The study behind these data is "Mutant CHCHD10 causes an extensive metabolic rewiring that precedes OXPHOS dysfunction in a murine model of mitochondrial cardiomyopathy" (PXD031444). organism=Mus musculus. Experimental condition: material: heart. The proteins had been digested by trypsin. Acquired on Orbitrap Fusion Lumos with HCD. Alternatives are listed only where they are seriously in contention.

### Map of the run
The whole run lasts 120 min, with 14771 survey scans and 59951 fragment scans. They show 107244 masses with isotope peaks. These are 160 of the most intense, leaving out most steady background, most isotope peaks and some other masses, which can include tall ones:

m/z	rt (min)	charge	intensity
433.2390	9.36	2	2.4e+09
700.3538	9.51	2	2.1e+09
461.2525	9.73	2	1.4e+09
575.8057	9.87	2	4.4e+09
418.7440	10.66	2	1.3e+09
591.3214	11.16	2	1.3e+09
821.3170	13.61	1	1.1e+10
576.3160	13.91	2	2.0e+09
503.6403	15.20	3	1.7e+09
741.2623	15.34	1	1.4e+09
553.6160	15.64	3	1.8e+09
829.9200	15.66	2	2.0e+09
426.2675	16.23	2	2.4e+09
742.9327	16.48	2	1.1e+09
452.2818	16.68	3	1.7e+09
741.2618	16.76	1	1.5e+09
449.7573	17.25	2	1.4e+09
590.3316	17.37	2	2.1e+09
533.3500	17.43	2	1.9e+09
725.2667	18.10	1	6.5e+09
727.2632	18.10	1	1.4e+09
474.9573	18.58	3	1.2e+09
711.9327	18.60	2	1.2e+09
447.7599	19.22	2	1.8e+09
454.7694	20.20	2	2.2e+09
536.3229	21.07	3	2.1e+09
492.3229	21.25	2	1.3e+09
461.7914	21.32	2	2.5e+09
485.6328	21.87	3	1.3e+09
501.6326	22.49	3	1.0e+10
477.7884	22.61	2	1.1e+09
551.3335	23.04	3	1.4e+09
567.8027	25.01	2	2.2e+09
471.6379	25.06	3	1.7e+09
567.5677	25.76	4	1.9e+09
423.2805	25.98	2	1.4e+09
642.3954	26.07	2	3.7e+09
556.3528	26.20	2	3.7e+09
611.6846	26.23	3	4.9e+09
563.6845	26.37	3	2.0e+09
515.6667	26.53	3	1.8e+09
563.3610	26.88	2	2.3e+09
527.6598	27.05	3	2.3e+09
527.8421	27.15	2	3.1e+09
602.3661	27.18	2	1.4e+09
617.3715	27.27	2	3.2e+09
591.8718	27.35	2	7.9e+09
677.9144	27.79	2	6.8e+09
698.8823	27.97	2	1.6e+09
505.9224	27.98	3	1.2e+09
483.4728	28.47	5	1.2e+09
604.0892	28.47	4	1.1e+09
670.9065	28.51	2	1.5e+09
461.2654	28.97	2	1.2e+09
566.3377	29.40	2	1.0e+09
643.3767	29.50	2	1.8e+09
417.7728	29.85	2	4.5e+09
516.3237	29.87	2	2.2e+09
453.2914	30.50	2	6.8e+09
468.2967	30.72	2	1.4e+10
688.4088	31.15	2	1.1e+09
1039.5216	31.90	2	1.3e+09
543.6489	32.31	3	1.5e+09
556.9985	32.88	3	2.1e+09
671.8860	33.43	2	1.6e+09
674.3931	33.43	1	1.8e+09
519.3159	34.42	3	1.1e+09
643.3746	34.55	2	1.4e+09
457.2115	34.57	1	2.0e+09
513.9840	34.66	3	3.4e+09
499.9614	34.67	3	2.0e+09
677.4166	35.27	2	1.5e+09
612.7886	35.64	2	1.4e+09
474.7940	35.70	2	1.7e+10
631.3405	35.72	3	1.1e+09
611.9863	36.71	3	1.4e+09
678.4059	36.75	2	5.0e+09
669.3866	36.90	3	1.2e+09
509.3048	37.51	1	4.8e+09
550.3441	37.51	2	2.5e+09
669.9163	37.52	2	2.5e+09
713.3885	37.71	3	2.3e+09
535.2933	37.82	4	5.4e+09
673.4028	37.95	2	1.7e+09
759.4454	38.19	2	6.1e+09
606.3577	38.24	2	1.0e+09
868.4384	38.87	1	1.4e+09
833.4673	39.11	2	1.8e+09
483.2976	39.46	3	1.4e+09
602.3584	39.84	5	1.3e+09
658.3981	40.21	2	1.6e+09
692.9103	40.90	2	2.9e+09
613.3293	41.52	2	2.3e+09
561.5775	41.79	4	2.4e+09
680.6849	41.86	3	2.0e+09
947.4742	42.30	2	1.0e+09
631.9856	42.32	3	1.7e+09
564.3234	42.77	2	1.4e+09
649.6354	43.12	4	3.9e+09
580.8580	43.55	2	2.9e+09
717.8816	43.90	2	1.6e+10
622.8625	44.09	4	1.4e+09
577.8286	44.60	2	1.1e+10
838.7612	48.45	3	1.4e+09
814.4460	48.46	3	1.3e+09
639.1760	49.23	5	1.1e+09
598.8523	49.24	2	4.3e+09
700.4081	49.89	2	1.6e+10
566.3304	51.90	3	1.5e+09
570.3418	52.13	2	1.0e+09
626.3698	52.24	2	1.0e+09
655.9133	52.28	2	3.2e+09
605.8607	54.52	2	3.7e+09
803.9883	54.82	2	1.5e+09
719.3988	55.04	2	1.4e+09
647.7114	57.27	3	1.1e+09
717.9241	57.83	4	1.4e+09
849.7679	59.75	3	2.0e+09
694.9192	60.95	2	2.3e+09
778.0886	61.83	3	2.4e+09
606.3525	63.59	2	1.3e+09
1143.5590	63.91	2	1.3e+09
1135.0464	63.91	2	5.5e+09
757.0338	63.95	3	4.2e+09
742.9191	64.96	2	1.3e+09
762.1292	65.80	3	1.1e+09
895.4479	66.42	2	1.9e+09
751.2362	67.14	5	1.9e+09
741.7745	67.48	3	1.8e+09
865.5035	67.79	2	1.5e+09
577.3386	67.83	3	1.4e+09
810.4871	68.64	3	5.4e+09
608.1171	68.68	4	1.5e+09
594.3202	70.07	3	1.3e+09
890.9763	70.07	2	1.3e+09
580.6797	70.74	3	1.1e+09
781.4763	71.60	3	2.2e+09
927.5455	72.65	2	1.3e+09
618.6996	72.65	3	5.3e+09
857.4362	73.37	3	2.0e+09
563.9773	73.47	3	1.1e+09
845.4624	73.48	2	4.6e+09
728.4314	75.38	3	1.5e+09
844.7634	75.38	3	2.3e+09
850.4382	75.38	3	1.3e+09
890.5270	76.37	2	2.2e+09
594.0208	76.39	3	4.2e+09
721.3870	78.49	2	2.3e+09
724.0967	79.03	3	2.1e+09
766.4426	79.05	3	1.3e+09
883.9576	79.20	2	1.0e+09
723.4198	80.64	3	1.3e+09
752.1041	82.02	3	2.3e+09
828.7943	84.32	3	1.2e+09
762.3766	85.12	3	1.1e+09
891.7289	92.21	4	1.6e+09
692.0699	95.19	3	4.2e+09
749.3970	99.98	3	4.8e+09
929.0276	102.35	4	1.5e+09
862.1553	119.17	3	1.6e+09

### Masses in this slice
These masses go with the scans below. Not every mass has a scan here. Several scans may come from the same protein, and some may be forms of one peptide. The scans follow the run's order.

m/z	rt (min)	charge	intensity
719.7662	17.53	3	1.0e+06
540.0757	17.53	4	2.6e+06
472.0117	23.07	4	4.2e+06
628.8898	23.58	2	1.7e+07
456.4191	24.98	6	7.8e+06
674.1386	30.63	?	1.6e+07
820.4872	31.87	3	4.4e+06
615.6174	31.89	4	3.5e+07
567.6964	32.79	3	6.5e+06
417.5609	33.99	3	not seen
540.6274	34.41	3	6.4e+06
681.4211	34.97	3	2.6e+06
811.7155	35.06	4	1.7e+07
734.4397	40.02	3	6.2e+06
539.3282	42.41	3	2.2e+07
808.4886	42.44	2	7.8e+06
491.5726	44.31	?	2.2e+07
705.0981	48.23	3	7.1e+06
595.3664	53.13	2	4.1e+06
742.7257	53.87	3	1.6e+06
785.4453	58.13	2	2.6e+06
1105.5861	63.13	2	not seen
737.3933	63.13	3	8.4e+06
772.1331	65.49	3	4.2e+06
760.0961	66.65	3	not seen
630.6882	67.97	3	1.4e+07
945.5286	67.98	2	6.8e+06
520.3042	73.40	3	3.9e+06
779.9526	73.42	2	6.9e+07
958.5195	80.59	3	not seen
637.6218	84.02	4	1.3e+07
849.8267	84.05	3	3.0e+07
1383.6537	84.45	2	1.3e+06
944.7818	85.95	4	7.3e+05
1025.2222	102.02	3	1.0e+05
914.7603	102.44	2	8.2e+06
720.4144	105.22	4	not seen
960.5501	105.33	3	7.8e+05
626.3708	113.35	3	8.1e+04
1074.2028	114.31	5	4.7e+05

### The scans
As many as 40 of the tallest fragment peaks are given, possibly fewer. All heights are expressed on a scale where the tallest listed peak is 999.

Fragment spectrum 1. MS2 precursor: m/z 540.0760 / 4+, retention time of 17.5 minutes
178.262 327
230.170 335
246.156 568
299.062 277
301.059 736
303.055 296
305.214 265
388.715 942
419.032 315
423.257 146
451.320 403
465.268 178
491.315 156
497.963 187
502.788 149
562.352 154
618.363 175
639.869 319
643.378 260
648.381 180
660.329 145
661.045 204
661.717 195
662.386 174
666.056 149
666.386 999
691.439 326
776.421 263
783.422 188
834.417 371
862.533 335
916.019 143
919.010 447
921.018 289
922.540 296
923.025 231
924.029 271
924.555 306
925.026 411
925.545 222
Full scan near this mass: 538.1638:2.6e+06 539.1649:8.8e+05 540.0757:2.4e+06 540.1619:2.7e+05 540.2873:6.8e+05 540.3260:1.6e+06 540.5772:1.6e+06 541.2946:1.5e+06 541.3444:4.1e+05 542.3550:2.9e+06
Peaks accounted for: cleaved tag (305.214), b4^2 (388.715), y5-17^2 (423.257), y1 (451.320), b8^3 (497.963), b6-17^2 (639.869), b3-18 (643.378), b6^2 (648.381), y7^2 (691.439), b4 (776.421), y5 (862.533)
Best match: (tmtpro)-READSK(tmtpro)PVSQK(tmtpro) (90%)
From: BAG family molecular chaperone regulator 3 (Bag3, Q9JLV1)

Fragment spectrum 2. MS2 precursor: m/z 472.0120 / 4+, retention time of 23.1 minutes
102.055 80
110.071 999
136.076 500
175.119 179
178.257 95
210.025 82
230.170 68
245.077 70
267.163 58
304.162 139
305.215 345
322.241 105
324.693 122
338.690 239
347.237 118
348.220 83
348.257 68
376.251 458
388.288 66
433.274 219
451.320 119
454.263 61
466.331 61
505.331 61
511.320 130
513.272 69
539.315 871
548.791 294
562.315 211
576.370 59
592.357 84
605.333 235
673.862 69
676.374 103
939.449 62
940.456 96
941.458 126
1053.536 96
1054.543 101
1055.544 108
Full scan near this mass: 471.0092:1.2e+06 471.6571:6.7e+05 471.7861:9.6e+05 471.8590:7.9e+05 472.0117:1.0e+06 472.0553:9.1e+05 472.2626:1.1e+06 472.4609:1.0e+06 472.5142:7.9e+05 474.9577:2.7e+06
Peaks accounted for: Imm-E (102.055), Imm-H (110.071), Imm-Y (136.076), y1 (175.119), y2 (304.162), cleaved tag (305.215), b3^2 (338.690), a1 (348.257), b1 (376.251), a2 (511.320), y5^2 (513.272), b2 (539.315), y6^2 (548.791), y7^2 (605.333), y8^2 (673.862), b3 (676.374)
Best match: (tmtpro)-AYHLAC(cam)K(tmtpro)EER (99%)
From: Protein kinase C and casein kinase substrate in neurons protein 1 (Pacsin1, Q61644)

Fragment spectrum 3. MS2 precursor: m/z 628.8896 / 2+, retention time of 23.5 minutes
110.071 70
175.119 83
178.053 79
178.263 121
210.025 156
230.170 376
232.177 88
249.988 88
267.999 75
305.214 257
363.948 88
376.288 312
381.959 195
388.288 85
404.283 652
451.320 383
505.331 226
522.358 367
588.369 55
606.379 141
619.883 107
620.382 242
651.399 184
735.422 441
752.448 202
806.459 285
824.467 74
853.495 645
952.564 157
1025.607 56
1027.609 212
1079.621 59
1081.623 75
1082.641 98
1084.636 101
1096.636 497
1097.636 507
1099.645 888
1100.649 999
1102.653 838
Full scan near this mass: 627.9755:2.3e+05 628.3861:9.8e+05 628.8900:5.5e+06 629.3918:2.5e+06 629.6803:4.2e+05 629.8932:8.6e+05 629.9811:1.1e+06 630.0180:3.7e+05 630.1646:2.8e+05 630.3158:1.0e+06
Peaks accounted for: nothing assigned
Best match: no reliable match

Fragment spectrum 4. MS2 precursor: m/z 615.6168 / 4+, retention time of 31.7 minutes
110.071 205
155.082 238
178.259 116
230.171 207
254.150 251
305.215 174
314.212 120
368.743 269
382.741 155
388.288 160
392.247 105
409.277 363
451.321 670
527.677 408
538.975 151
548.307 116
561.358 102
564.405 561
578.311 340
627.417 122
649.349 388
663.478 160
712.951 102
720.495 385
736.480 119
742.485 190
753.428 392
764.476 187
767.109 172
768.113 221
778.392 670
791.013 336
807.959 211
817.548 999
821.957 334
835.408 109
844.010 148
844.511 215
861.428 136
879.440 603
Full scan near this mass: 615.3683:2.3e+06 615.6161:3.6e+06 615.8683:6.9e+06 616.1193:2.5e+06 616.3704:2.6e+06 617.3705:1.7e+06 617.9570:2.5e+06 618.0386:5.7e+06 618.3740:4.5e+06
Peaks accounted for: Imm-H (110.071), int(PG) (155.082), int(PGV) (254.150), cleaved tag (305.215), b1 (392.247), y5^2 (409.277), y1 (451.321), y9^3 (527.677), b10^3 (548.307), y10^3 (561.358), y2 (564.405), b3 (578.311), int(PPK(tmtpro)) (627.417), b4 (649.349), y3 (663.478), y4 (720.495), y8^2 (742.485), b9^2 (753.428), int(PPK(tmtpro)H) (764.476), b5 (778.392), y9^2 (791.013), y5 (817.548), b10^2 (821.957), b6-18 (861.428), b6 (879.440)
Best match: (tmtpro)-SGEAETPPK(tmtpro)HPGVLK(tmtpro) (99%)
From: BAG family molecular chaperone regulator 3 (Bag3, Q9JLV1)

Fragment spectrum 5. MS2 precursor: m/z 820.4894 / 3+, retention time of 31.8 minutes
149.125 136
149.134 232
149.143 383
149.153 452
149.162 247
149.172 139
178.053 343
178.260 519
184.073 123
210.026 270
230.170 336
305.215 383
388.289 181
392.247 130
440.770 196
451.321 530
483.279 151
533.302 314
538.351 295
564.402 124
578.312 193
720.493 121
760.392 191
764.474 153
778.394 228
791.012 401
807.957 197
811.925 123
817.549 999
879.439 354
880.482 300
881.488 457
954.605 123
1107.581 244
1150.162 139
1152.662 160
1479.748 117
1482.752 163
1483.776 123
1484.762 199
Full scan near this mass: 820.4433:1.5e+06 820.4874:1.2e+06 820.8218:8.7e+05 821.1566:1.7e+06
Same neutral mass as scan 4, in a different charge state and at about the same time. The peaks in common include that scan's b3, b5, b6, y1, y2, y4, y5 and y9^2.
Peaks accounted for: cleaved tag (305.215), b1 (392.247), y1 (451.321), y2 (564.402), b3 (578.312), y4 (720.493), int(PPK(tmtpro)H) (764.474), b5 (778.394), y9^2 (791.012), y5 (817.549), b6 (879.439), y6 (954.605)
Best match: (tmtpro)-SGEAETPPK(tmtpro)HPGVLK(tmtpro) (99%)
From: BAG family molecular chaperone regulator 3 (Bag3, Q9JLV1)

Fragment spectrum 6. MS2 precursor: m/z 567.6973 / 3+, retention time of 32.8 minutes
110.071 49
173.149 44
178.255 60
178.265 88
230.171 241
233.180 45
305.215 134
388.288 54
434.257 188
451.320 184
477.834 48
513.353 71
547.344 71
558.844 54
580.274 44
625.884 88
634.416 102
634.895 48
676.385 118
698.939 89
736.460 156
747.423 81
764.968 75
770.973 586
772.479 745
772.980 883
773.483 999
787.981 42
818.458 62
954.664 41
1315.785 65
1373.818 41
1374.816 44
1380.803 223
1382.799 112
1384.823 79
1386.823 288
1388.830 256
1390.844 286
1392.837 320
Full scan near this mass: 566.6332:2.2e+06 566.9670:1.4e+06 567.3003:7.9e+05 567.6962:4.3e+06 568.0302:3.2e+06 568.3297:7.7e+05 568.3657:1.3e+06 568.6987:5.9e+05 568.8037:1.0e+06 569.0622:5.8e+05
Peaks accounted for: cleaved tag (305.215), b1 (434.257), y1 (451.320), y3^2 (477.834), y4^2 (513.353), b2 (547.344), b6^2 (625.884), y6^2 (634.416), b3 (676.385), b4 (747.423), b5 (818.458), y3 (954.664)
Best match: (tmtpro)-ELEAAK(tmtpro)K(tmtpro) (90%)
From: Protein kinase C and casein kinase substrate in neurons protein 1 (Pacsin1, Q61644) (or a close relative)

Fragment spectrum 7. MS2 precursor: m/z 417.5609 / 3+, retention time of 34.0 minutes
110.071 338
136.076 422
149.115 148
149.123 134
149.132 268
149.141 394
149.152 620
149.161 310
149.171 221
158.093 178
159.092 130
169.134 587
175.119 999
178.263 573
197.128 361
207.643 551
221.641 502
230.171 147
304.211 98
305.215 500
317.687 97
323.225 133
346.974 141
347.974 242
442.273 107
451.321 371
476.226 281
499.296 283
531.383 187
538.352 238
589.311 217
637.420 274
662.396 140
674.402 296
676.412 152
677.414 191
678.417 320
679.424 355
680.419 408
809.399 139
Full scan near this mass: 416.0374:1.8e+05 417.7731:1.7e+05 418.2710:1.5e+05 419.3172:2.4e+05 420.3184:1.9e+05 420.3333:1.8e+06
Peaks accounted for: Imm-H (110.071), Imm-Y (136.076), y1-17 (158.093), Imm-W (159.092), y1 (175.119), b1^2 (221.641), cleaved tag (305.215), b1 (442.273), y3 (476.226), b2 (499.296), y4 (589.311), y6 (809.399)
Best match: (tmtpro)-HGYIWDR (95%)
From: F-box and WD-40 domain protein 5 (Fbxw5, A0A0A0MQH6)

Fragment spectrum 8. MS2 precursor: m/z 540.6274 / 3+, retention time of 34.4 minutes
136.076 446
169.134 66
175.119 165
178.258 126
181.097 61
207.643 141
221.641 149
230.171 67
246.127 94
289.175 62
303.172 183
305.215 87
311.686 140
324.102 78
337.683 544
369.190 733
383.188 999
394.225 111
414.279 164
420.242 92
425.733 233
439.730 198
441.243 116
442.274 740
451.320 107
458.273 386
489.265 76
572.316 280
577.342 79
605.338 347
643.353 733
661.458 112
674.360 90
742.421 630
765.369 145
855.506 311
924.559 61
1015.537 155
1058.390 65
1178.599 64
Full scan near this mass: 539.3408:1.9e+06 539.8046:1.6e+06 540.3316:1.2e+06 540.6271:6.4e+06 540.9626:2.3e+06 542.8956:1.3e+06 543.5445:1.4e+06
Peaks accounted for: Imm-Y (136.076), y1 (175.119), b1^2 (221.641), b2^2 (303.172), cleaved tag (305.215), int(YC(cam)) (324.102), b3^2 (383.188), a1 (414.279), b4^2 (439.730), y4-17 (441.243), b1 (442.274), y4 (458.273), b5^2 (489.265), y5 (572.316), a2 (577.342), b2 (605.338), y6 (643.353), y7 (742.421), b3 (765.369), y8 (855.506), y9 (1015.537), y10 (1178.599)
Best match: (tmtpro)-HYC(cam)IVANPVSR (99%)
From: Major vault protein (Mvp, Q9EQK5)

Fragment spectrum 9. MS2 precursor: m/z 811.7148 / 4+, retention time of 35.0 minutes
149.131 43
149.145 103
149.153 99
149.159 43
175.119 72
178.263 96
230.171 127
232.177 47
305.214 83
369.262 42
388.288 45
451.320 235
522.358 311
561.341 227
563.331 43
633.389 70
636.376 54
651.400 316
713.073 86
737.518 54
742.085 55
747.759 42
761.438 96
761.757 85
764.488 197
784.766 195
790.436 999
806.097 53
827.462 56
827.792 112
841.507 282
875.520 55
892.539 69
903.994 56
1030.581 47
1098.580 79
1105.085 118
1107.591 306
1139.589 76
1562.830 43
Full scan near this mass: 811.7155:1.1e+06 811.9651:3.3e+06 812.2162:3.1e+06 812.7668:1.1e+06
Peaks accounted for: cleaved tag (305.214), b1^2 (369.262), y1 (451.320), y2 (522.358), b7^3 (561.341), y3-18 (633.389), b9^3 (636.376), y3 (651.400), b11^3 (713.073), b1 (737.518), b12^3 (742.085), y4 (764.488), b13^3 (784.766), b14^3 (827.462), b14^3 isotope (827.792), b7^2 (841.507), y5-17 (875.520), y5 (892.539), y11 (1562.830)
Best match: (tmtpro)-K(tmtpro)GPENK(tmtpro)DPQTESQQLEAK(tmtpro) (99%)
From: BAG family molecular chaperone regulator 3 (Bag3, Q9JLV1)

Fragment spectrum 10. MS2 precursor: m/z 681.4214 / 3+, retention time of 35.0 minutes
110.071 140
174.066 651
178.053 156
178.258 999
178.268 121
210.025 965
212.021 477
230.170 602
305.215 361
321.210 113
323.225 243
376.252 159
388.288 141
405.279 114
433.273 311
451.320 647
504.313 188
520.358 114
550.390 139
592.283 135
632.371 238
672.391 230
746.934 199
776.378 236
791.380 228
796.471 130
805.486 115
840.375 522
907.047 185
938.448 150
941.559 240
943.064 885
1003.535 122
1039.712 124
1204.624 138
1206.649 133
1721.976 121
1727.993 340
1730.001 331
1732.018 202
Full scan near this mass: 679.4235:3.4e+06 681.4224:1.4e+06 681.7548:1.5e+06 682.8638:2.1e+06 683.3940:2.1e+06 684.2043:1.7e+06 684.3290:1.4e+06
Peaks accounted for: cleaved tag (305.215), a1 (405.279), b1 (433.273), y1 (451.320), b2 (504.313), y4^2 (520.358), y2 (550.390), b3 (632.371), b8^2 (746.934), b9^2 (796.471), y9^2 (805.486), b6 (1003.535), y4 (1039.712)
Best match: (tmtpro)-QAQLEEGK(tmtpro)VK(tmtpro) (99%)
From: Pre-mRNA-splicing factor ISY1 homolog (Isy1, Q69ZQ2)

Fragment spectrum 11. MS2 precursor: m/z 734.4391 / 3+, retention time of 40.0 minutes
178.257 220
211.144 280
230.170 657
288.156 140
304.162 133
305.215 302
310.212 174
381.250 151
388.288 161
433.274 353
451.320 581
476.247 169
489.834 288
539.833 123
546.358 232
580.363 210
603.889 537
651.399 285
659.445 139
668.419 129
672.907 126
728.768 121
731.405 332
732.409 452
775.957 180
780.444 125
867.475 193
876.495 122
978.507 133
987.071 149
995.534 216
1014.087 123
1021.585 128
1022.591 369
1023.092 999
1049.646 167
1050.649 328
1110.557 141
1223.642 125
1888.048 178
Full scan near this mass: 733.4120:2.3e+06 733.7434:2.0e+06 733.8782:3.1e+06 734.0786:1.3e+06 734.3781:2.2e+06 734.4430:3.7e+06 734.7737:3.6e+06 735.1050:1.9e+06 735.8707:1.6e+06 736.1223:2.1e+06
Peaks accounted for: cleaved tag (305.215), b1 (433.274), y1 (451.320), b3^2 (489.834), y2 (580.363), b5^2 (603.889), y3 (651.399), p-17^3 (728.768), b8^2 (775.957), y4 (780.444), y5 (867.475), y6-17 (978.507), y6 (995.534), y7 (1110.557), y8 (1223.642)
Best match: (tmtpro)-QK(tmtpro)ILDQSEAEK(tmtpro) (95%)
From: Major vault protein (Mvp, Q9EQK5)

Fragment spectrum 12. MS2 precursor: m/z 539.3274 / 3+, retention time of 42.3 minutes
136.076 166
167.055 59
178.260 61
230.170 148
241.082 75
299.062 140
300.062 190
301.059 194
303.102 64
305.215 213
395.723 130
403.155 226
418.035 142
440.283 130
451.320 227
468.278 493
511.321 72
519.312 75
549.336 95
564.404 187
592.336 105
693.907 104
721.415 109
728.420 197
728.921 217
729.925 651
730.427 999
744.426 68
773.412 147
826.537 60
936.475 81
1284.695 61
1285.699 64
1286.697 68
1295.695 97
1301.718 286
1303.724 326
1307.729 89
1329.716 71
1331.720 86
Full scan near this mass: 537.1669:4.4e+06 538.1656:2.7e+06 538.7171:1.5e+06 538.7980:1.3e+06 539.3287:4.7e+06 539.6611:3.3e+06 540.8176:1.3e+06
Peaks accounted for: Imm-Y (136.076), cleaved tag (305.215), b4^2 (395.723), y1 (451.320), b2 (519.312), y6^2 (549.336), y2 (564.404), b4-17 (773.412), y4 (826.537), b5-17 (936.475)
Best match: (tmtpro)-VDRDYVLK(tmtpro) (99%)
From: Protein HTATIP2 (Htatip2, Q9Z2G9)

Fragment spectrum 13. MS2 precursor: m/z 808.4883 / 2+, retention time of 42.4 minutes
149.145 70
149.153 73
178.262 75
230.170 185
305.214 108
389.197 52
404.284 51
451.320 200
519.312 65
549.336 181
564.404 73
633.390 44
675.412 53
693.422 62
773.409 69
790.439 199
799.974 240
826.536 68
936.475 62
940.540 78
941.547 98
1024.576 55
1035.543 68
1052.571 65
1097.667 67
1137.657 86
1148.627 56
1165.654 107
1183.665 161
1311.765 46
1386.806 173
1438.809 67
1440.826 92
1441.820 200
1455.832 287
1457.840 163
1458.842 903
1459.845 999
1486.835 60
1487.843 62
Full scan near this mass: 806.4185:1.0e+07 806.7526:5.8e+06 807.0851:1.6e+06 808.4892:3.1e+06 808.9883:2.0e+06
Same neutral mass as scan 12, at another charge and at about the same time. The peaks in common include scan 12's b2, y1, y2, y4 and y6^2.
Peaks accounted for: cleaved tag (305.214), b1 (404.284), y1 (451.320), b2 (519.312), y6^2 (549.336), y2 (564.404), b3 (675.412), b4-17 (773.409), b4 (790.439), p-17^2 (799.974), y4 (826.536), b5-17 (936.475), a6 (1024.576), b6-17 (1035.543), b6 (1052.571), y6 (1097.667), a7 (1137.657), b7-17 (1148.627), b7 (1165.654)
Best match: (tmtpro)-VDRDYVLK(tmtpro) (99%)
From: Protein HTATIP2 (Htatip2, Q9Z2G9)

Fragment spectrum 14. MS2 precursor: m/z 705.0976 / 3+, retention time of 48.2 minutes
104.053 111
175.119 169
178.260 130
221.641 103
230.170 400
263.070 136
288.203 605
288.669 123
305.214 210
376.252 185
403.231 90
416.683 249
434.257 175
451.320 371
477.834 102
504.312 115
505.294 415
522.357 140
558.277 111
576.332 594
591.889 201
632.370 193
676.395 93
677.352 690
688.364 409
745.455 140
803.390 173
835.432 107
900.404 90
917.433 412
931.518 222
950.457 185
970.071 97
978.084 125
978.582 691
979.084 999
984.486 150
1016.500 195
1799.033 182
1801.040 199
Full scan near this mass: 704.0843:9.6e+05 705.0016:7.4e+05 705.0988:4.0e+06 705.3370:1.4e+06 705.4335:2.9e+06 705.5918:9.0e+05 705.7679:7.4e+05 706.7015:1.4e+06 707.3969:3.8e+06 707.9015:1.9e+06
Peaks accounted for: cleaved tag (305.214), b1 (376.252), y1 (451.320), y3^2 (477.834), b2 (504.312), y5^2 (591.889), b3 (632.370), b4 (745.455), b6 (931.518)
Best match: (tmtpro)-AQQLADVEAK(tmtpro)K(tmtpro) (98%)
From: Major vault protein (Mvp, Q9EQK5)
Further peaks fit a co-eluting peptide: (tmtpro)-EAAQMDM(ox)VNDGVEDLR (3+, m/z 705.00): y1 (175.119), y2 (288.203), y3 (403.231), b2 (505.294), b3 (576.332), y6 (688.364), y7 (803.390), b5 (835.432), y8 (917.433), b6 (950.457), y9 (1016.500)

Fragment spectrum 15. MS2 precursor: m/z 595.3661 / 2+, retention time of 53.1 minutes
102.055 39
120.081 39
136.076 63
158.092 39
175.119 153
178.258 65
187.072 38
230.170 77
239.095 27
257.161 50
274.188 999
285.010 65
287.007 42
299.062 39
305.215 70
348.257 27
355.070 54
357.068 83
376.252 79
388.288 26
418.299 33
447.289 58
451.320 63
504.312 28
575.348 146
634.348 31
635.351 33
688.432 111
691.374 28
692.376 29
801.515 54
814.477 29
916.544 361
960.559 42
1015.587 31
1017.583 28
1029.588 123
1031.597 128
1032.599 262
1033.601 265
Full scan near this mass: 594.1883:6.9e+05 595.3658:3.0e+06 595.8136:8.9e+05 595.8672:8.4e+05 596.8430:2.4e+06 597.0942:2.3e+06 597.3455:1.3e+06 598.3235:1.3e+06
Peaks accounted for: y1-17 (158.092), y1 (175.119), y2-17 (257.161), y2 (274.188), cleaved tag (305.215), a1 (348.257), b1 (376.252), b2 (447.289), b3 (575.348), b4 (688.432), b5 (801.515), y7 (814.477), b6 (916.544)
Best match: (tmtpro)-AAQLLDVR (99%)
From: Homer protein homolog 3 (Homer3, Q99JP6)

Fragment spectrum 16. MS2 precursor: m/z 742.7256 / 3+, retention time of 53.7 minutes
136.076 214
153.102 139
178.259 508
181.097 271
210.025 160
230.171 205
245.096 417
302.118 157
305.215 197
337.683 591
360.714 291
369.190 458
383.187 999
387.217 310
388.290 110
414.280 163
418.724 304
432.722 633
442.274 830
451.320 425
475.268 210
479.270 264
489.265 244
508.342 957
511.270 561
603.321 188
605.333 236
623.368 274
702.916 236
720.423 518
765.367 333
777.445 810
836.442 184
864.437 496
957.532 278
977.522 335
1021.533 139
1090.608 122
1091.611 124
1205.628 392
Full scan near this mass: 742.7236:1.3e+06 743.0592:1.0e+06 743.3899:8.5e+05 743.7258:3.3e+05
Peaks accounted for: Imm-Y (136.076), int(PM(ox)) (245.096), int(PM(ox)G) (302.118), cleaved tag (305.215), y4^2 (360.714), b3^2 (383.187), a1 (414.280), b4^2 (432.722), b1 (442.274), y1 (451.320), y7-64^2 (479.270), b5^2 (489.265), y2 (508.342), y7^2 (511.270), b7^2 (603.321), b2 (605.333), y3 (623.368), y4 (720.423), b3 (765.367), y5 (777.445), a4 (836.442), b4 (864.437), y7-64 (957.532), b5 (977.522), y7 (1021.533), b6 (1090.608), b6 isotope (1091.611), b7 (1205.628)
Best match: (tmtpro)-HYC(cam)VILDPM(ox)GPDGK(tmtpro) (99%)
From: Major vault protein (Mvp, Q9EQK5)

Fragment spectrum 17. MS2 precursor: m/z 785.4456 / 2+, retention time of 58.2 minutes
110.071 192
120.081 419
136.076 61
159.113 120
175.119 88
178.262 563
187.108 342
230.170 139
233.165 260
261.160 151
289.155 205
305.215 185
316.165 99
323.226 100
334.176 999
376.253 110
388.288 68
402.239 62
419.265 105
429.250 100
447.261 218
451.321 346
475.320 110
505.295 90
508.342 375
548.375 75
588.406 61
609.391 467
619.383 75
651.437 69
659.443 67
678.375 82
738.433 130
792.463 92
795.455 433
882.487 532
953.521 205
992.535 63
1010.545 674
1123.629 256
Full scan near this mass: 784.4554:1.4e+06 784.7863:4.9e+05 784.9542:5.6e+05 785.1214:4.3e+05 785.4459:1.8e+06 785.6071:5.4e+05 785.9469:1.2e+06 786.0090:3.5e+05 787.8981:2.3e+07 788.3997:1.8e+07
Peaks accounted for: Imm-F (120.081), a2 (159.113), b2 (187.108), int(FI-28) (233.165), int(FI) (261.160), cleaved tag (305.215), b3-18 (316.165), b3 (334.176), a4 (419.265), b4-18 (429.250), b4 (447.261), y1 (451.321), y2 (508.342), y3 (609.391), y4 (738.433), y5 (795.455), y6 (882.487), y7 (953.521), y8-18 (992.535), y8 (1010.545), y9 (1123.629)
Best match: SVFILGASGETGK(tmtpro) (99%)
From: Protein HTATIP2 (Htatip2, Q9Z2G9)

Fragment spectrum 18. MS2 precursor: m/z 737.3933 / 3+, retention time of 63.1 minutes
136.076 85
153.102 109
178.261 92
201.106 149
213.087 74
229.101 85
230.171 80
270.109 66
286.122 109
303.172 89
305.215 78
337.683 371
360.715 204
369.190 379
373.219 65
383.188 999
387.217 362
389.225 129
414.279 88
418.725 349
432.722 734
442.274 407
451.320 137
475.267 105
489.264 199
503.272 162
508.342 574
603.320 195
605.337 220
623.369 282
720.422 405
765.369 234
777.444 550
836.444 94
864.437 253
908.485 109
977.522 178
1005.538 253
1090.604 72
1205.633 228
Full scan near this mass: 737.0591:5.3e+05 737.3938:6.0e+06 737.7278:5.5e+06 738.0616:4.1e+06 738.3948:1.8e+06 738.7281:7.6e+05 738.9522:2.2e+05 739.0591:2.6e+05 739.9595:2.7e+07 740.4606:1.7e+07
Against scan 16, the neutral mass is about 16.00 Da lighter. Shared peaks include that scan's b7, b7^2, y1, y2, y3, y4, y4^2 and y5. Shifted by that mass, divided by the ion's charge: that scan's y7 to 1005.538, y7^2 to 503.272.
Peaks accounted for: Imm-Y (136.076), int(PM-28) (201.106), int(DP) (213.087), int(PM) (229.101), int(GPD) (270.109), int(PMG) (286.122), b2^2 (303.172), cleaved tag (305.215), y4^2 (360.715), b3^2 (383.188), y5^2 (389.225), a1 (414.279), b4^2 (432.722), b1 (442.274), y1 (451.320), b5^2 (489.264), y7^2 (503.272), y2 (508.342), b7^2 (603.320), b2 (605.337), y3 (623.369), y4 (720.422), b3 (765.369), y5 (777.444), a4 (836.444), b4 (864.437), y6 (908.485), b5 (977.522), y7 (1005.538), b6 (1090.604), b7 (1205.633)
Best match: (tmtpro)-HYC(cam)VILDPMGPDGK(tmtpro) (99%)
From: Major vault protein (Mvp, Q9EQK5)

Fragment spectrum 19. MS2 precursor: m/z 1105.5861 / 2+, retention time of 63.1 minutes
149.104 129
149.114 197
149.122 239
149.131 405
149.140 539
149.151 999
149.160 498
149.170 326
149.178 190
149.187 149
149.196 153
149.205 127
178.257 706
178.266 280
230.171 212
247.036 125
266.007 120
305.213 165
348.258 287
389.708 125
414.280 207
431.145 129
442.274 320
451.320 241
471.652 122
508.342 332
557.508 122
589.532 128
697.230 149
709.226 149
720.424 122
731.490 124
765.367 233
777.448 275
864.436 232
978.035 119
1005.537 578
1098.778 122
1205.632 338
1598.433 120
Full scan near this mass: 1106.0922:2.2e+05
Same neutral mass as scan 18, at another charge and at about the same time. Recurring here: scan 18's b3, b4, b7, y1, y2, y4, y5 and y7.
Peaks accounted for: cleaved tag (305.213), a1 (414.280), b1 (442.274), y1 (451.320), y2 (508.342), y4 (720.424), b3 (765.367), y5 (777.448), b4 (864.436), y7 (1005.537), b7 (1205.632)
Best match: (tmtpro)-HYC(cam)VILDPMGPDGK(tmtpro) (99%)
From: Major vault protein (Mvp, Q9EQK5)

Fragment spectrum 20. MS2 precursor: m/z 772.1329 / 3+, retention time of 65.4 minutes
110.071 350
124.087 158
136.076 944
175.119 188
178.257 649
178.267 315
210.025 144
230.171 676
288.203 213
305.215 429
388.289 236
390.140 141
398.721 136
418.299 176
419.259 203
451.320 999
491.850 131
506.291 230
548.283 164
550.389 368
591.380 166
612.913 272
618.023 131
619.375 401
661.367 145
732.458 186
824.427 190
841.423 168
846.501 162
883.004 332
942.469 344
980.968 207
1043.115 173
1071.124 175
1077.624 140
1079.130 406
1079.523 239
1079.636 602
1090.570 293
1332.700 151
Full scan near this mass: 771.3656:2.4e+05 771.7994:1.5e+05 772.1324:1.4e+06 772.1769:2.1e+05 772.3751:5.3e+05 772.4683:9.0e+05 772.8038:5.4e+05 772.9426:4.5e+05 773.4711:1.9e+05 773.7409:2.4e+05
Peaks accounted for: cleaved tag (305.215), b1 (419.259), y1 (451.320), y3^2 (491.850), b2 (506.291), y2 (550.389), a3 (591.380), y5^2 (612.913), b3 (619.375), b4 (732.458), b5 (846.501), b10^2 (883.004), b7 (1090.570), b9 (1332.700)
Best match: (tmtpro)-NSLLNEDLEK(tmtpro)VK(tmtpro) (99%)
From: Protein kinase C and casein kinase substrate in neurons protein 1 (Pacsin1, Q61644)

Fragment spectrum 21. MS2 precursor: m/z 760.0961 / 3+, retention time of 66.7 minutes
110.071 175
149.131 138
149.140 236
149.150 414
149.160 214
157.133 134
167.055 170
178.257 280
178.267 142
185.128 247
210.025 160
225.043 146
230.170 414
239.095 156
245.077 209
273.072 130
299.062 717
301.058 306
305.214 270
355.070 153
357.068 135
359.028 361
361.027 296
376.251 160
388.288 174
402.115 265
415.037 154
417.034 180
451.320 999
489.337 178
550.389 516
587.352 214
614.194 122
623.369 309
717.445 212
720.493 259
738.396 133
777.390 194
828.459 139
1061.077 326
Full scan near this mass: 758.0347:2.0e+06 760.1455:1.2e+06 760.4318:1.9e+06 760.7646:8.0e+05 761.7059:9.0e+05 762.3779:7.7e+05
Peaks accounted for: cleaved tag (305.214), b1 (376.251), y1 (451.320), b2 (489.337), y3 (623.369), b4 (717.445), y4 (738.396), b9^2 (828.459)
Best match: (tmtpro)-ALLDFEDK(tmtpro)N(deam)GDK(tmtpro) (99%)
From: Major vault protein (Mvp, Q9EQK5)

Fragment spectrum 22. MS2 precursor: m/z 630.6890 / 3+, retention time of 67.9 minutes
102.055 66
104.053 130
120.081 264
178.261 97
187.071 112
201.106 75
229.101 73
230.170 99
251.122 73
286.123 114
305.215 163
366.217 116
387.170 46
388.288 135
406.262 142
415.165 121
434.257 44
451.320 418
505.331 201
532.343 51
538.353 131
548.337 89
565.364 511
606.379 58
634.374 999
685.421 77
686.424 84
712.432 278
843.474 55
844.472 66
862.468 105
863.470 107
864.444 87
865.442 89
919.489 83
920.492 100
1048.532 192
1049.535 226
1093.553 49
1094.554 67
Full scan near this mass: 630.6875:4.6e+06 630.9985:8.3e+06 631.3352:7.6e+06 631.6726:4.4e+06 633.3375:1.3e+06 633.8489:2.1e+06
Peaks accounted for: Imm-E (102.055), Imm-F (120.081), cleaved tag (305.215), a1 (406.262), b1 (434.257), y1 (451.320), y2 (538.353), y3 (685.421), b6 (864.444), b6 isotope (865.442)
Best match: (tmtpro)-ESNTAGIDIFSK(tmtpro) (90%)
From: Chloride intracellular channel protein 5 (Clic5, Q8BXK9)
Further peaks fit a co-eluting peptide: (tmtpro)-TVEPMGEMFNK(tmtpro) (3+, m/z 631.01): b2 (505.331), y2 (565.364), b3 (634.374), y3 (712.432), y4 (843.474), b5 (862.468), b6 (919.489), b7 (1048.532)

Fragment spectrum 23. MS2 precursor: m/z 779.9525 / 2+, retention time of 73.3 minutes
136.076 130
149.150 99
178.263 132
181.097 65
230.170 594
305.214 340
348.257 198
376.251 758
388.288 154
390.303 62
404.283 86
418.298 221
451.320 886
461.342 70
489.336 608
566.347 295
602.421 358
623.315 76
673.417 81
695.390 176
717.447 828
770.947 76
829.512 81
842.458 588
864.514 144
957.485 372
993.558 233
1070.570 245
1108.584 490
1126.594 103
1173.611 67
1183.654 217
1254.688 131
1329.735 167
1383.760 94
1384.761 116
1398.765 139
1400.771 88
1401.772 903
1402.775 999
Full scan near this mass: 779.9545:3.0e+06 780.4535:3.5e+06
Against scan 21, this peptide measures about 719.38 Da lighter. The peaks in common include scan 21's b1, b2, b4 and y1.
Peaks accounted for: cleaved tag (305.214), a1 (348.257), b1 (376.251), y1 (451.320), a2 (461.342), b2 (489.336), y2 (566.347), b3 (602.421), y3 (695.390), b4 (717.447), p-18^2 (770.947), y4 (842.458), b5 (864.514), y5 (957.485), b6 (993.558), y6 (1070.570), b7 (1108.584), y7 (1183.654)
Best match: (tmtpro)-ALLDFEDK(tmtpro) (99%)
From: Major vault protein (Mvp, Q9EQK5)

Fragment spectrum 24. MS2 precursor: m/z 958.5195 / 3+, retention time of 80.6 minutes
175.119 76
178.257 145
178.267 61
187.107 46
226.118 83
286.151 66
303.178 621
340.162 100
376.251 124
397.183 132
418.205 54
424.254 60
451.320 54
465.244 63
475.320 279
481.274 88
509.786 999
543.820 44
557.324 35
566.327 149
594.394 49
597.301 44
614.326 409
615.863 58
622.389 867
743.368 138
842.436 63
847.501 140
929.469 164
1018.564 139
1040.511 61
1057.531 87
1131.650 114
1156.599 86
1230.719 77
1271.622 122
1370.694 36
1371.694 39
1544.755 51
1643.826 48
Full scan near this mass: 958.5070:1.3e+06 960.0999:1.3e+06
Peaks accounted for: y1 (175.119), int(VS) (187.107), int(PQ) (226.118), y2-17 (286.151), y2 (303.178), int(PQN) (340.162), b1 (376.251), int(PQNG) (397.183), y3 (418.205), b2 (475.320), a3 (594.394), y5-17 (597.301), y5 (614.326), b3 (622.389), y6 (743.368), y7 (842.436), b5 (847.501), y8 (929.469), b7 (1018.564), y9-17 (1040.511), y9 (1057.531), b8 (1131.650), y10 (1156.599), b9 (1230.719), y11 (1271.622), y12 (1370.694), y12 isotope (1371.694), y14 (1544.755), y15 (1643.826)
Best match: (tmtpro)-AVFPQNGLVVSSVDVQSVEPVDQR (99%)
From: Major vault protein (Mvp, Q9EQK5)

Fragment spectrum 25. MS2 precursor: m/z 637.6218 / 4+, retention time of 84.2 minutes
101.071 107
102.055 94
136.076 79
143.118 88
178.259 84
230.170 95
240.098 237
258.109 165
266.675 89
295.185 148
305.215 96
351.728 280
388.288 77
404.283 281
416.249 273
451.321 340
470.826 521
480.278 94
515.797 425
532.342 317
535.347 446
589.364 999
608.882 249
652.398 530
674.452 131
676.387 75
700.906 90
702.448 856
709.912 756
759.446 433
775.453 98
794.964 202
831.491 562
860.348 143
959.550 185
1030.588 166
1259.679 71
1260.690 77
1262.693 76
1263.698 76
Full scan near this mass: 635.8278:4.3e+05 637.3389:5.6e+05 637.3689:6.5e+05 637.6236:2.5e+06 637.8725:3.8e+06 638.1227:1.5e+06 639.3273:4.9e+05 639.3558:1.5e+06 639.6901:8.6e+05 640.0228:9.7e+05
Peaks accounted for: Imm-Q (101.071), Imm-E (102.055), int(EQ-18) (240.098), int(EQ) (258.109), cleaved tag (305.215), b1 (404.283), y1 (451.321), y3^2 (470.826), b2 (532.342), y4^2 (535.347), b3 (589.364), y5^2 (608.882), y6^2 (652.398), a4 (674.452), y7-18^2 (700.906), b4 (702.448), y7^2 (709.912), y8^2 (759.446), y9^2 (794.964), b5 (831.491), b6 (959.550), b7 (1030.588)
Best match: (tmtpro)-VQGLEQAVDSFEGK(tmtpro)K(tmtpro) (99%)
From: BAG family molecular chaperone regulator 3 (Bag3, Q9JLV1)

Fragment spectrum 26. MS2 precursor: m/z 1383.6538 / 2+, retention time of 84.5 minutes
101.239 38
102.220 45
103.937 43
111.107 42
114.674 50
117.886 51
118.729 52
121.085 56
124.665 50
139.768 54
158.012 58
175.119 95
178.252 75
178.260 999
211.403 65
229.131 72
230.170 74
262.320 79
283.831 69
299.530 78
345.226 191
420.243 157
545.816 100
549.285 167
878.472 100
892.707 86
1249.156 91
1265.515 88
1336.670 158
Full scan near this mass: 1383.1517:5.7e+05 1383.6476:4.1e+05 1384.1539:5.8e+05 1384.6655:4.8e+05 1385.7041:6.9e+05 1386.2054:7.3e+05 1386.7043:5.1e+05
Peaks accounted for: y1 (175.119), y2-17 (229.131), y3 (345.226), b1 (420.243), b2 (549.285), y8 (878.472), y12 (1336.670)
Best match: (tmtpro)-DEFTNTC(cam)AADSEIELAYADVAR via the M+1 peak (90%)
From: Chloride intracellular channel protein 5 (Clic5, Q8BXK9)

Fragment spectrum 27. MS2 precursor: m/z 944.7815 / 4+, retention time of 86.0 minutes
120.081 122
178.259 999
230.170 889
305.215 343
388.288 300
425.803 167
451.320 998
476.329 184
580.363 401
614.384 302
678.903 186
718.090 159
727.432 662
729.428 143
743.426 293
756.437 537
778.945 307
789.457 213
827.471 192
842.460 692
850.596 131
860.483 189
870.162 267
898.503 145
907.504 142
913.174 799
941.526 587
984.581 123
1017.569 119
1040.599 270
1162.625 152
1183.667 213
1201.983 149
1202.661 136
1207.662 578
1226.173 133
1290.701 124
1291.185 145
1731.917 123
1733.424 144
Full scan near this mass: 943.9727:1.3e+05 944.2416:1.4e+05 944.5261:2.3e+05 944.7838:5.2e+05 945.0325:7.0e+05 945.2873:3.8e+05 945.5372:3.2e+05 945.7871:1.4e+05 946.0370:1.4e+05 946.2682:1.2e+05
Peaks accounted for: Imm-F (120.081), cleaved tag (305.215), b2^2 (425.803), y1 (451.320), b3^2 (476.329), y2 (580.363), b5^2 (614.384), b6^2 (678.903), b10^3 (718.090), y3 (727.432), b7^2 (743.426), b8^2 (778.945), y4 (842.460), b2 (850.596), b9^2 (860.483), y5 (941.526), y6 (1040.599)
Best match: (tmtpro)-K(tmtpro)LTFEEEAYK(tmtpro)NVNQEVVDFEK(tmtpro) (99%)
From: Protein HTATIP2 (Htatip2, Q9Z2G9)

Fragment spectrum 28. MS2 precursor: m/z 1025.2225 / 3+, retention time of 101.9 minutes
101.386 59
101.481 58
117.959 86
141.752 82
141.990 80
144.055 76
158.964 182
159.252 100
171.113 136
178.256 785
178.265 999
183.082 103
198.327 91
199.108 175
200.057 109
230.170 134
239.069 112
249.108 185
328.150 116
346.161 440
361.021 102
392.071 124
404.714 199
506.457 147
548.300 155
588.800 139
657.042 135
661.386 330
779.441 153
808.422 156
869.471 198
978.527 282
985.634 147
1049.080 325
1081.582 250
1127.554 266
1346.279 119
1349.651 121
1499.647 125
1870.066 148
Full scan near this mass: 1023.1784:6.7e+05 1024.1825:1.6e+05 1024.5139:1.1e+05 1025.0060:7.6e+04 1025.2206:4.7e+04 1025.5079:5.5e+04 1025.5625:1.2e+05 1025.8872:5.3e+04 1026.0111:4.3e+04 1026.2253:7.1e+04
Peaks accounted for: y2 (249.108), y3-18 (328.150), y3 (346.161), b2 (548.300), b3 (661.386), b4 (808.422), b10^2 (869.471), b6 (978.527)
Best match: (tmtpro)-NEIM(ox)VAPDK(tmtpro)DYFLIVIQNPTE (90%)
From: Dynein light chain roadblock-type 1 (Dynlrb1, P62627)

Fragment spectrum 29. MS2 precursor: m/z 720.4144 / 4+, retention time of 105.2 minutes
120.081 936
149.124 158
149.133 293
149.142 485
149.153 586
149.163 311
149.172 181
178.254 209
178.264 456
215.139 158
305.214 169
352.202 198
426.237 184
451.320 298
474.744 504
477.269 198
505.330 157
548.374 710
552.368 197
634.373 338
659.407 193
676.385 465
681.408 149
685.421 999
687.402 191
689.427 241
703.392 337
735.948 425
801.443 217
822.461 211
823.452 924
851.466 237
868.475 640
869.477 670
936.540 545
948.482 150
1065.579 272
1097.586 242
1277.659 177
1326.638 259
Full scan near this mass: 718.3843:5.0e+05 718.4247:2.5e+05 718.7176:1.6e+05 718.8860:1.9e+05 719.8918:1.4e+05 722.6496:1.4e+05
Peaks accounted for: Imm-F (120.081), int(TL) (215.139), cleaved tag (305.214), y1 (451.320), y2 (548.374), int(PEK(tmtpro)) (659.407), b3 (676.385), y6^2 (685.421), y7^2 (735.948), b4 (823.452), b5 (936.540), b6 (1065.579), b8-18 (1277.659)
Best match: (tmtpro)-IEEFLEETLTPEK(tmtpro)YPK(tmtpro) (99%)
From: Chloride intracellular channel protein 5 (Clic5, Q8BXK9)
Further peaks fit a co-eluting peptide: (tmtpro)-DGPLNM(ox)ILDDGGDLTNLIHTK(tmtpro) (4+, m/z 719.89): y2 (552.368), b4 (687.402), y3 (689.427), b5 (801.443), b6 (948.482)

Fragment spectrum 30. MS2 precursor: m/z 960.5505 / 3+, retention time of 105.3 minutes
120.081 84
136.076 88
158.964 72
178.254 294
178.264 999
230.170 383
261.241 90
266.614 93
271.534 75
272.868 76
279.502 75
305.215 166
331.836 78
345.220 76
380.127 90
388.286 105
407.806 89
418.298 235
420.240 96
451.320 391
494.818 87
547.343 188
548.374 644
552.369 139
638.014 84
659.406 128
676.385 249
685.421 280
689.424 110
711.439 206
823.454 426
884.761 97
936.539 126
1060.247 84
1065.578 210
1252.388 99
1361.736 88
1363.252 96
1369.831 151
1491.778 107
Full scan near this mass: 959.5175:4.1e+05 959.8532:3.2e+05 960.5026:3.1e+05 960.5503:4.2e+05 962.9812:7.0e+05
Peaks accounted for: Imm-F (120.081), Imm-Y (136.076), cleaved tag (305.215), b1 (418.298), y1 (451.320), b2 (547.343), y2 (548.374), int(PEK(tmtpro)) (659.406), b3 (676.385), y6^2 (685.421), y3 (711.439), b4 (823.454), b5 (936.539), b6 (1065.578), y6 (1369.831)
Best match: (tmtpro)-IEEFLEETLTPEK(tmtpro)YPK(tmtpro) via the M+1 peak (99%)
From: Chloride intracellular channel protein 5 (Clic5, Q8BXK9)

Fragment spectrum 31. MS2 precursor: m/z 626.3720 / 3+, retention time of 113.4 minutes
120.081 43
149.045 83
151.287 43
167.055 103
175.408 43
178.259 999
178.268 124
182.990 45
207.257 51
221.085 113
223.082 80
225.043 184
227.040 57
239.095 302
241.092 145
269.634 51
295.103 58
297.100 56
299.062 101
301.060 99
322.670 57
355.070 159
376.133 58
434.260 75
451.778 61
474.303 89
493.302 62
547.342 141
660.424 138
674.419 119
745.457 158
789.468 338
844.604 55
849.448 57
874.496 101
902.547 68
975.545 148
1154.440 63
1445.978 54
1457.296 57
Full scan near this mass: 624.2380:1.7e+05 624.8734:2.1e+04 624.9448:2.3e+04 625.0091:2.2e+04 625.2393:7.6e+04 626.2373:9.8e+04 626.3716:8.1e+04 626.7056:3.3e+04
Peaks accounted for: b1 (434.260), y4 (474.303), b2 (547.342), b3 (660.424), y6 (674.419), y7 (745.457), b4 (789.468), y8 (874.496), b5 (902.547), y9 (975.545)
Best match: (tmtpro)-ELIELTEASLLSVR (99%)
From: Zinc finger CCCH-type with G patch domain-containing protein (Zgpat, Q8VDM1)

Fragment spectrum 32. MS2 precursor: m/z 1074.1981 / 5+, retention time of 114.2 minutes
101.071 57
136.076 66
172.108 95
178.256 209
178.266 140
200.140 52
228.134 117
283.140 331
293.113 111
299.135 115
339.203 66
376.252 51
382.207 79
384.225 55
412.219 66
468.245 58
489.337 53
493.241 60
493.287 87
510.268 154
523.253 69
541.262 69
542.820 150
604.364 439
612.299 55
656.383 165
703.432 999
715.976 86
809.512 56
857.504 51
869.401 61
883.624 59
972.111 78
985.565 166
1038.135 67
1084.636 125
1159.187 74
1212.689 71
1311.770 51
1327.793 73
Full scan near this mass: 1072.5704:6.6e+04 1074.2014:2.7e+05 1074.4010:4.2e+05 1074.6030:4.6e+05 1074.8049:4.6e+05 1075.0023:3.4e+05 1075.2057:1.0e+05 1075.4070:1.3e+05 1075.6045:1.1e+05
Peaks accounted for: Imm-Q (101.071), Imm-Y (136.076), int(QV-28) (200.140), int(QV) (228.134), int(PGQ) (283.140), int(YE) (293.113), int(PSN) (299.135), int(LQP) (339.203), b1 (376.252), int(VPGQ) (382.207), int(PSNL) (412.219), int(ELQP) (468.245), b2 (489.337), int(PGQVQ) (510.268), int(PSNLE) (541.262), b3 (604.364), int(PSNLEA) (612.299), b4 (703.432), y4^2 (715.976), b6 (857.504), y2 (883.624), y10^2 (972.111), b7 (985.565), b8 (1084.636), b9 (1212.689), b10 (1311.770), y16^2 (1327.793)
Best match: (tmtpro)-AIDVPGQVQVYELQPSNLEAEQPLQEIMGAVVADK(tmtpro)DK(tmtpro)K(tmtpro) (90%)
From: BAG family molecular chaperone regulator 3 (Bag3, Q9JLV1)

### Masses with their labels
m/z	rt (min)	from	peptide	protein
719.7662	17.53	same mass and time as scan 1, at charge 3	(tmtpro)-READSK(tmtpro)PVSQK(tmtpro)	Bag3
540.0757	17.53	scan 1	(tmtpro)-READSK(tmtpro)PVSQK(tmtpro)	Bag3
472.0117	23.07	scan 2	(tmtpro)-AYHLAC(cam)K(tmtpro)EER	Pacsin1
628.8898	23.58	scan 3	unassigned	-
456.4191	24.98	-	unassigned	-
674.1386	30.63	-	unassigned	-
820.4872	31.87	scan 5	(tmtpro)-SGEAETPPK(tmtpro)HPGVLK(tmtpro)	Bag3
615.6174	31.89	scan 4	(tmtpro)-SGEAETPPK(tmtpro)HPGVLK(tmtpro)	Bag3
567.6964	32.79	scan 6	(tmtpro)-ELEAAK(tmtpro)K(tmtpro)	Pacsin1 (or a close relative)
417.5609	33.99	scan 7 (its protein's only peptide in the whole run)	(tmtpro)-HGYIWDR	Fbxw5 (rests on one peptide)
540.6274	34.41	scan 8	(tmtpro)-HYC(cam)IVANPVSR	Mvp
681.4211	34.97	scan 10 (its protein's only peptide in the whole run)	(tmtpro)-QAQLEEGK(tmtpro)VK(tmtpro)	Isy1 (rests on one peptide)
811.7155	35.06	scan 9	(tmtpro)-K(tmtpro)GPENK(tmtpro)DPQTESQQLEAK(tmtpro)	Bag3
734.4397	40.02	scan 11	(tmtpro)-QK(tmtpro)ILDQSEAEK(tmtpro)	Mvp
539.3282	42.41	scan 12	(tmtpro)-VDRDYVLK(tmtpro)	Htatip2
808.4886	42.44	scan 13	(tmtpro)-VDRDYVLK(tmtpro)	Htatip2
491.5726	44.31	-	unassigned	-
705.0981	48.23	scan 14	(tmtpro)-AQQLADVEAK(tmtpro)K(tmtpro)	Mvp
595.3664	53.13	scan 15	(tmtpro)-AAQLLDVR	Homer3
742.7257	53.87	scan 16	(tmtpro)-HYC(cam)VILDPM(ox)GPDGK(tmtpro)	Mvp
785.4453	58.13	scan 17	SVFILGASGETGK(tmtpro)	Htatip2
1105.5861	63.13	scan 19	(tmtpro)-HYC(cam)VILDPMGPDGK(tmtpro)	Mvp
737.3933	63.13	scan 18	(tmtpro)-HYC(cam)VILDPMGPDGK(tmtpro)	Mvp
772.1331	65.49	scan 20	(tmtpro)-NSLLNEDLEK(tmtpro)VK(tmtpro)	Pacsin1
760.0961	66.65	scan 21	(tmtpro)-ALLDFEDK(tmtpro)N(deam)GDK(tmtpro)	Mvp
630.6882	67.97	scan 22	(tmtpro)-ESNTAGIDIFSK(tmtpro)	Clic5
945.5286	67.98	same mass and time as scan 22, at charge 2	(tmtpro)-ESNTAGIDIFSK(tmtpro)	Clic5
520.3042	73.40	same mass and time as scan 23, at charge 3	(tmtpro)-ALLDFEDK(tmtpro)	Mvp
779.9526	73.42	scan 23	(tmtpro)-ALLDFEDK(tmtpro)	Mvp
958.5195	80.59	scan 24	(tmtpro)-AVFPQNGLVVSSVDVQSVEPVDQR	Mvp
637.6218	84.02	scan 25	(tmtpro)-VQGLEQAVDSFEGK(tmtpro)K(tmtpro)	Bag3
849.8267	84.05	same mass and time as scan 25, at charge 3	(tmtpro)-VQGLEQAVDSFEGK(tmtpro)K(tmtpro)	Bag3
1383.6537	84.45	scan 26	(tmtpro)-DEFTNTC(cam)AADSEIELAYADVAR via the M+1 peak	Clic5
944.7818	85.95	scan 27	(tmtpro)-K(tmtpro)LTFEEEAYK(tmtpro)NVNQEVVDFEK(tmtpro)	Htatip2
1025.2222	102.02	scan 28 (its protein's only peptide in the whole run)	(tmtpro)-NEIM(ox)VAPDK(tmtpro)DYFLIVIQNPTE	Dynlrb1 (rests on one peptide)
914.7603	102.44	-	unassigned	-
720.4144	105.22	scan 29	(tmtpro)-IEEFLEETLTPEK(tmtpro)YPK(tmtpro)	Clic5
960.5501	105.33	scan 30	(tmtpro)-IEEFLEETLTPEK(tmtpro)YPK(tmtpro) via the M+1 peak	Clic5
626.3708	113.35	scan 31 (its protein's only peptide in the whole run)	(tmtpro)-ELIELTEASLLSVR	Zgpat (rests on one peptide)
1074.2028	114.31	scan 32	(tmtpro)-AIDVPGQVQVYELQPSNLEAEQPLQEIMGAVVADK(tmtpro)DK(tmtpro)K(tmtpro)	Bag3

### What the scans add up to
- Scans 1, 4, 5, 9, 25 and 32: 5 peptides of BAG family molecular chaperone regulator 3 (Bag3, Q9JLV1). These scans cover residues 349-359, 415-429, 437-451 and 503-557 of its 577 residues.
- Scans 2, 6 and 20: 3 peptides of Protein kinase C and casein kinase substrate in neurons protein 1 (Pacsin1, Q61644). These scans cover residues 100-111 and 149-165 of its 441 residues. 1 of the peptides could also come from a close relative.
- Scans 8, 11, 14, 16, 18, 19, 21, 23 and 24: 7 peptides of Major vault protein (Mvp, Q9EQK5). These scans cover residues 57-67, 125-136, 280-293, 626-649, 691-701 and 784-794 of its 861 residues.
- Scans 12, 13, 17 and 27: 3 peptides of Protein HTATIP2 (Htatip2, Q9Z2G9). These scans cover residues 20-32, 54-74 and 107-114 of its 242 residues.
- Scans 22, 26, 29 and 30: 3 peptides of Chloride intracellular channel protein 5 (Clic5, Q8BXK9). These scans cover residues 88-103, 110-121 and 225-246 of its 251 residues.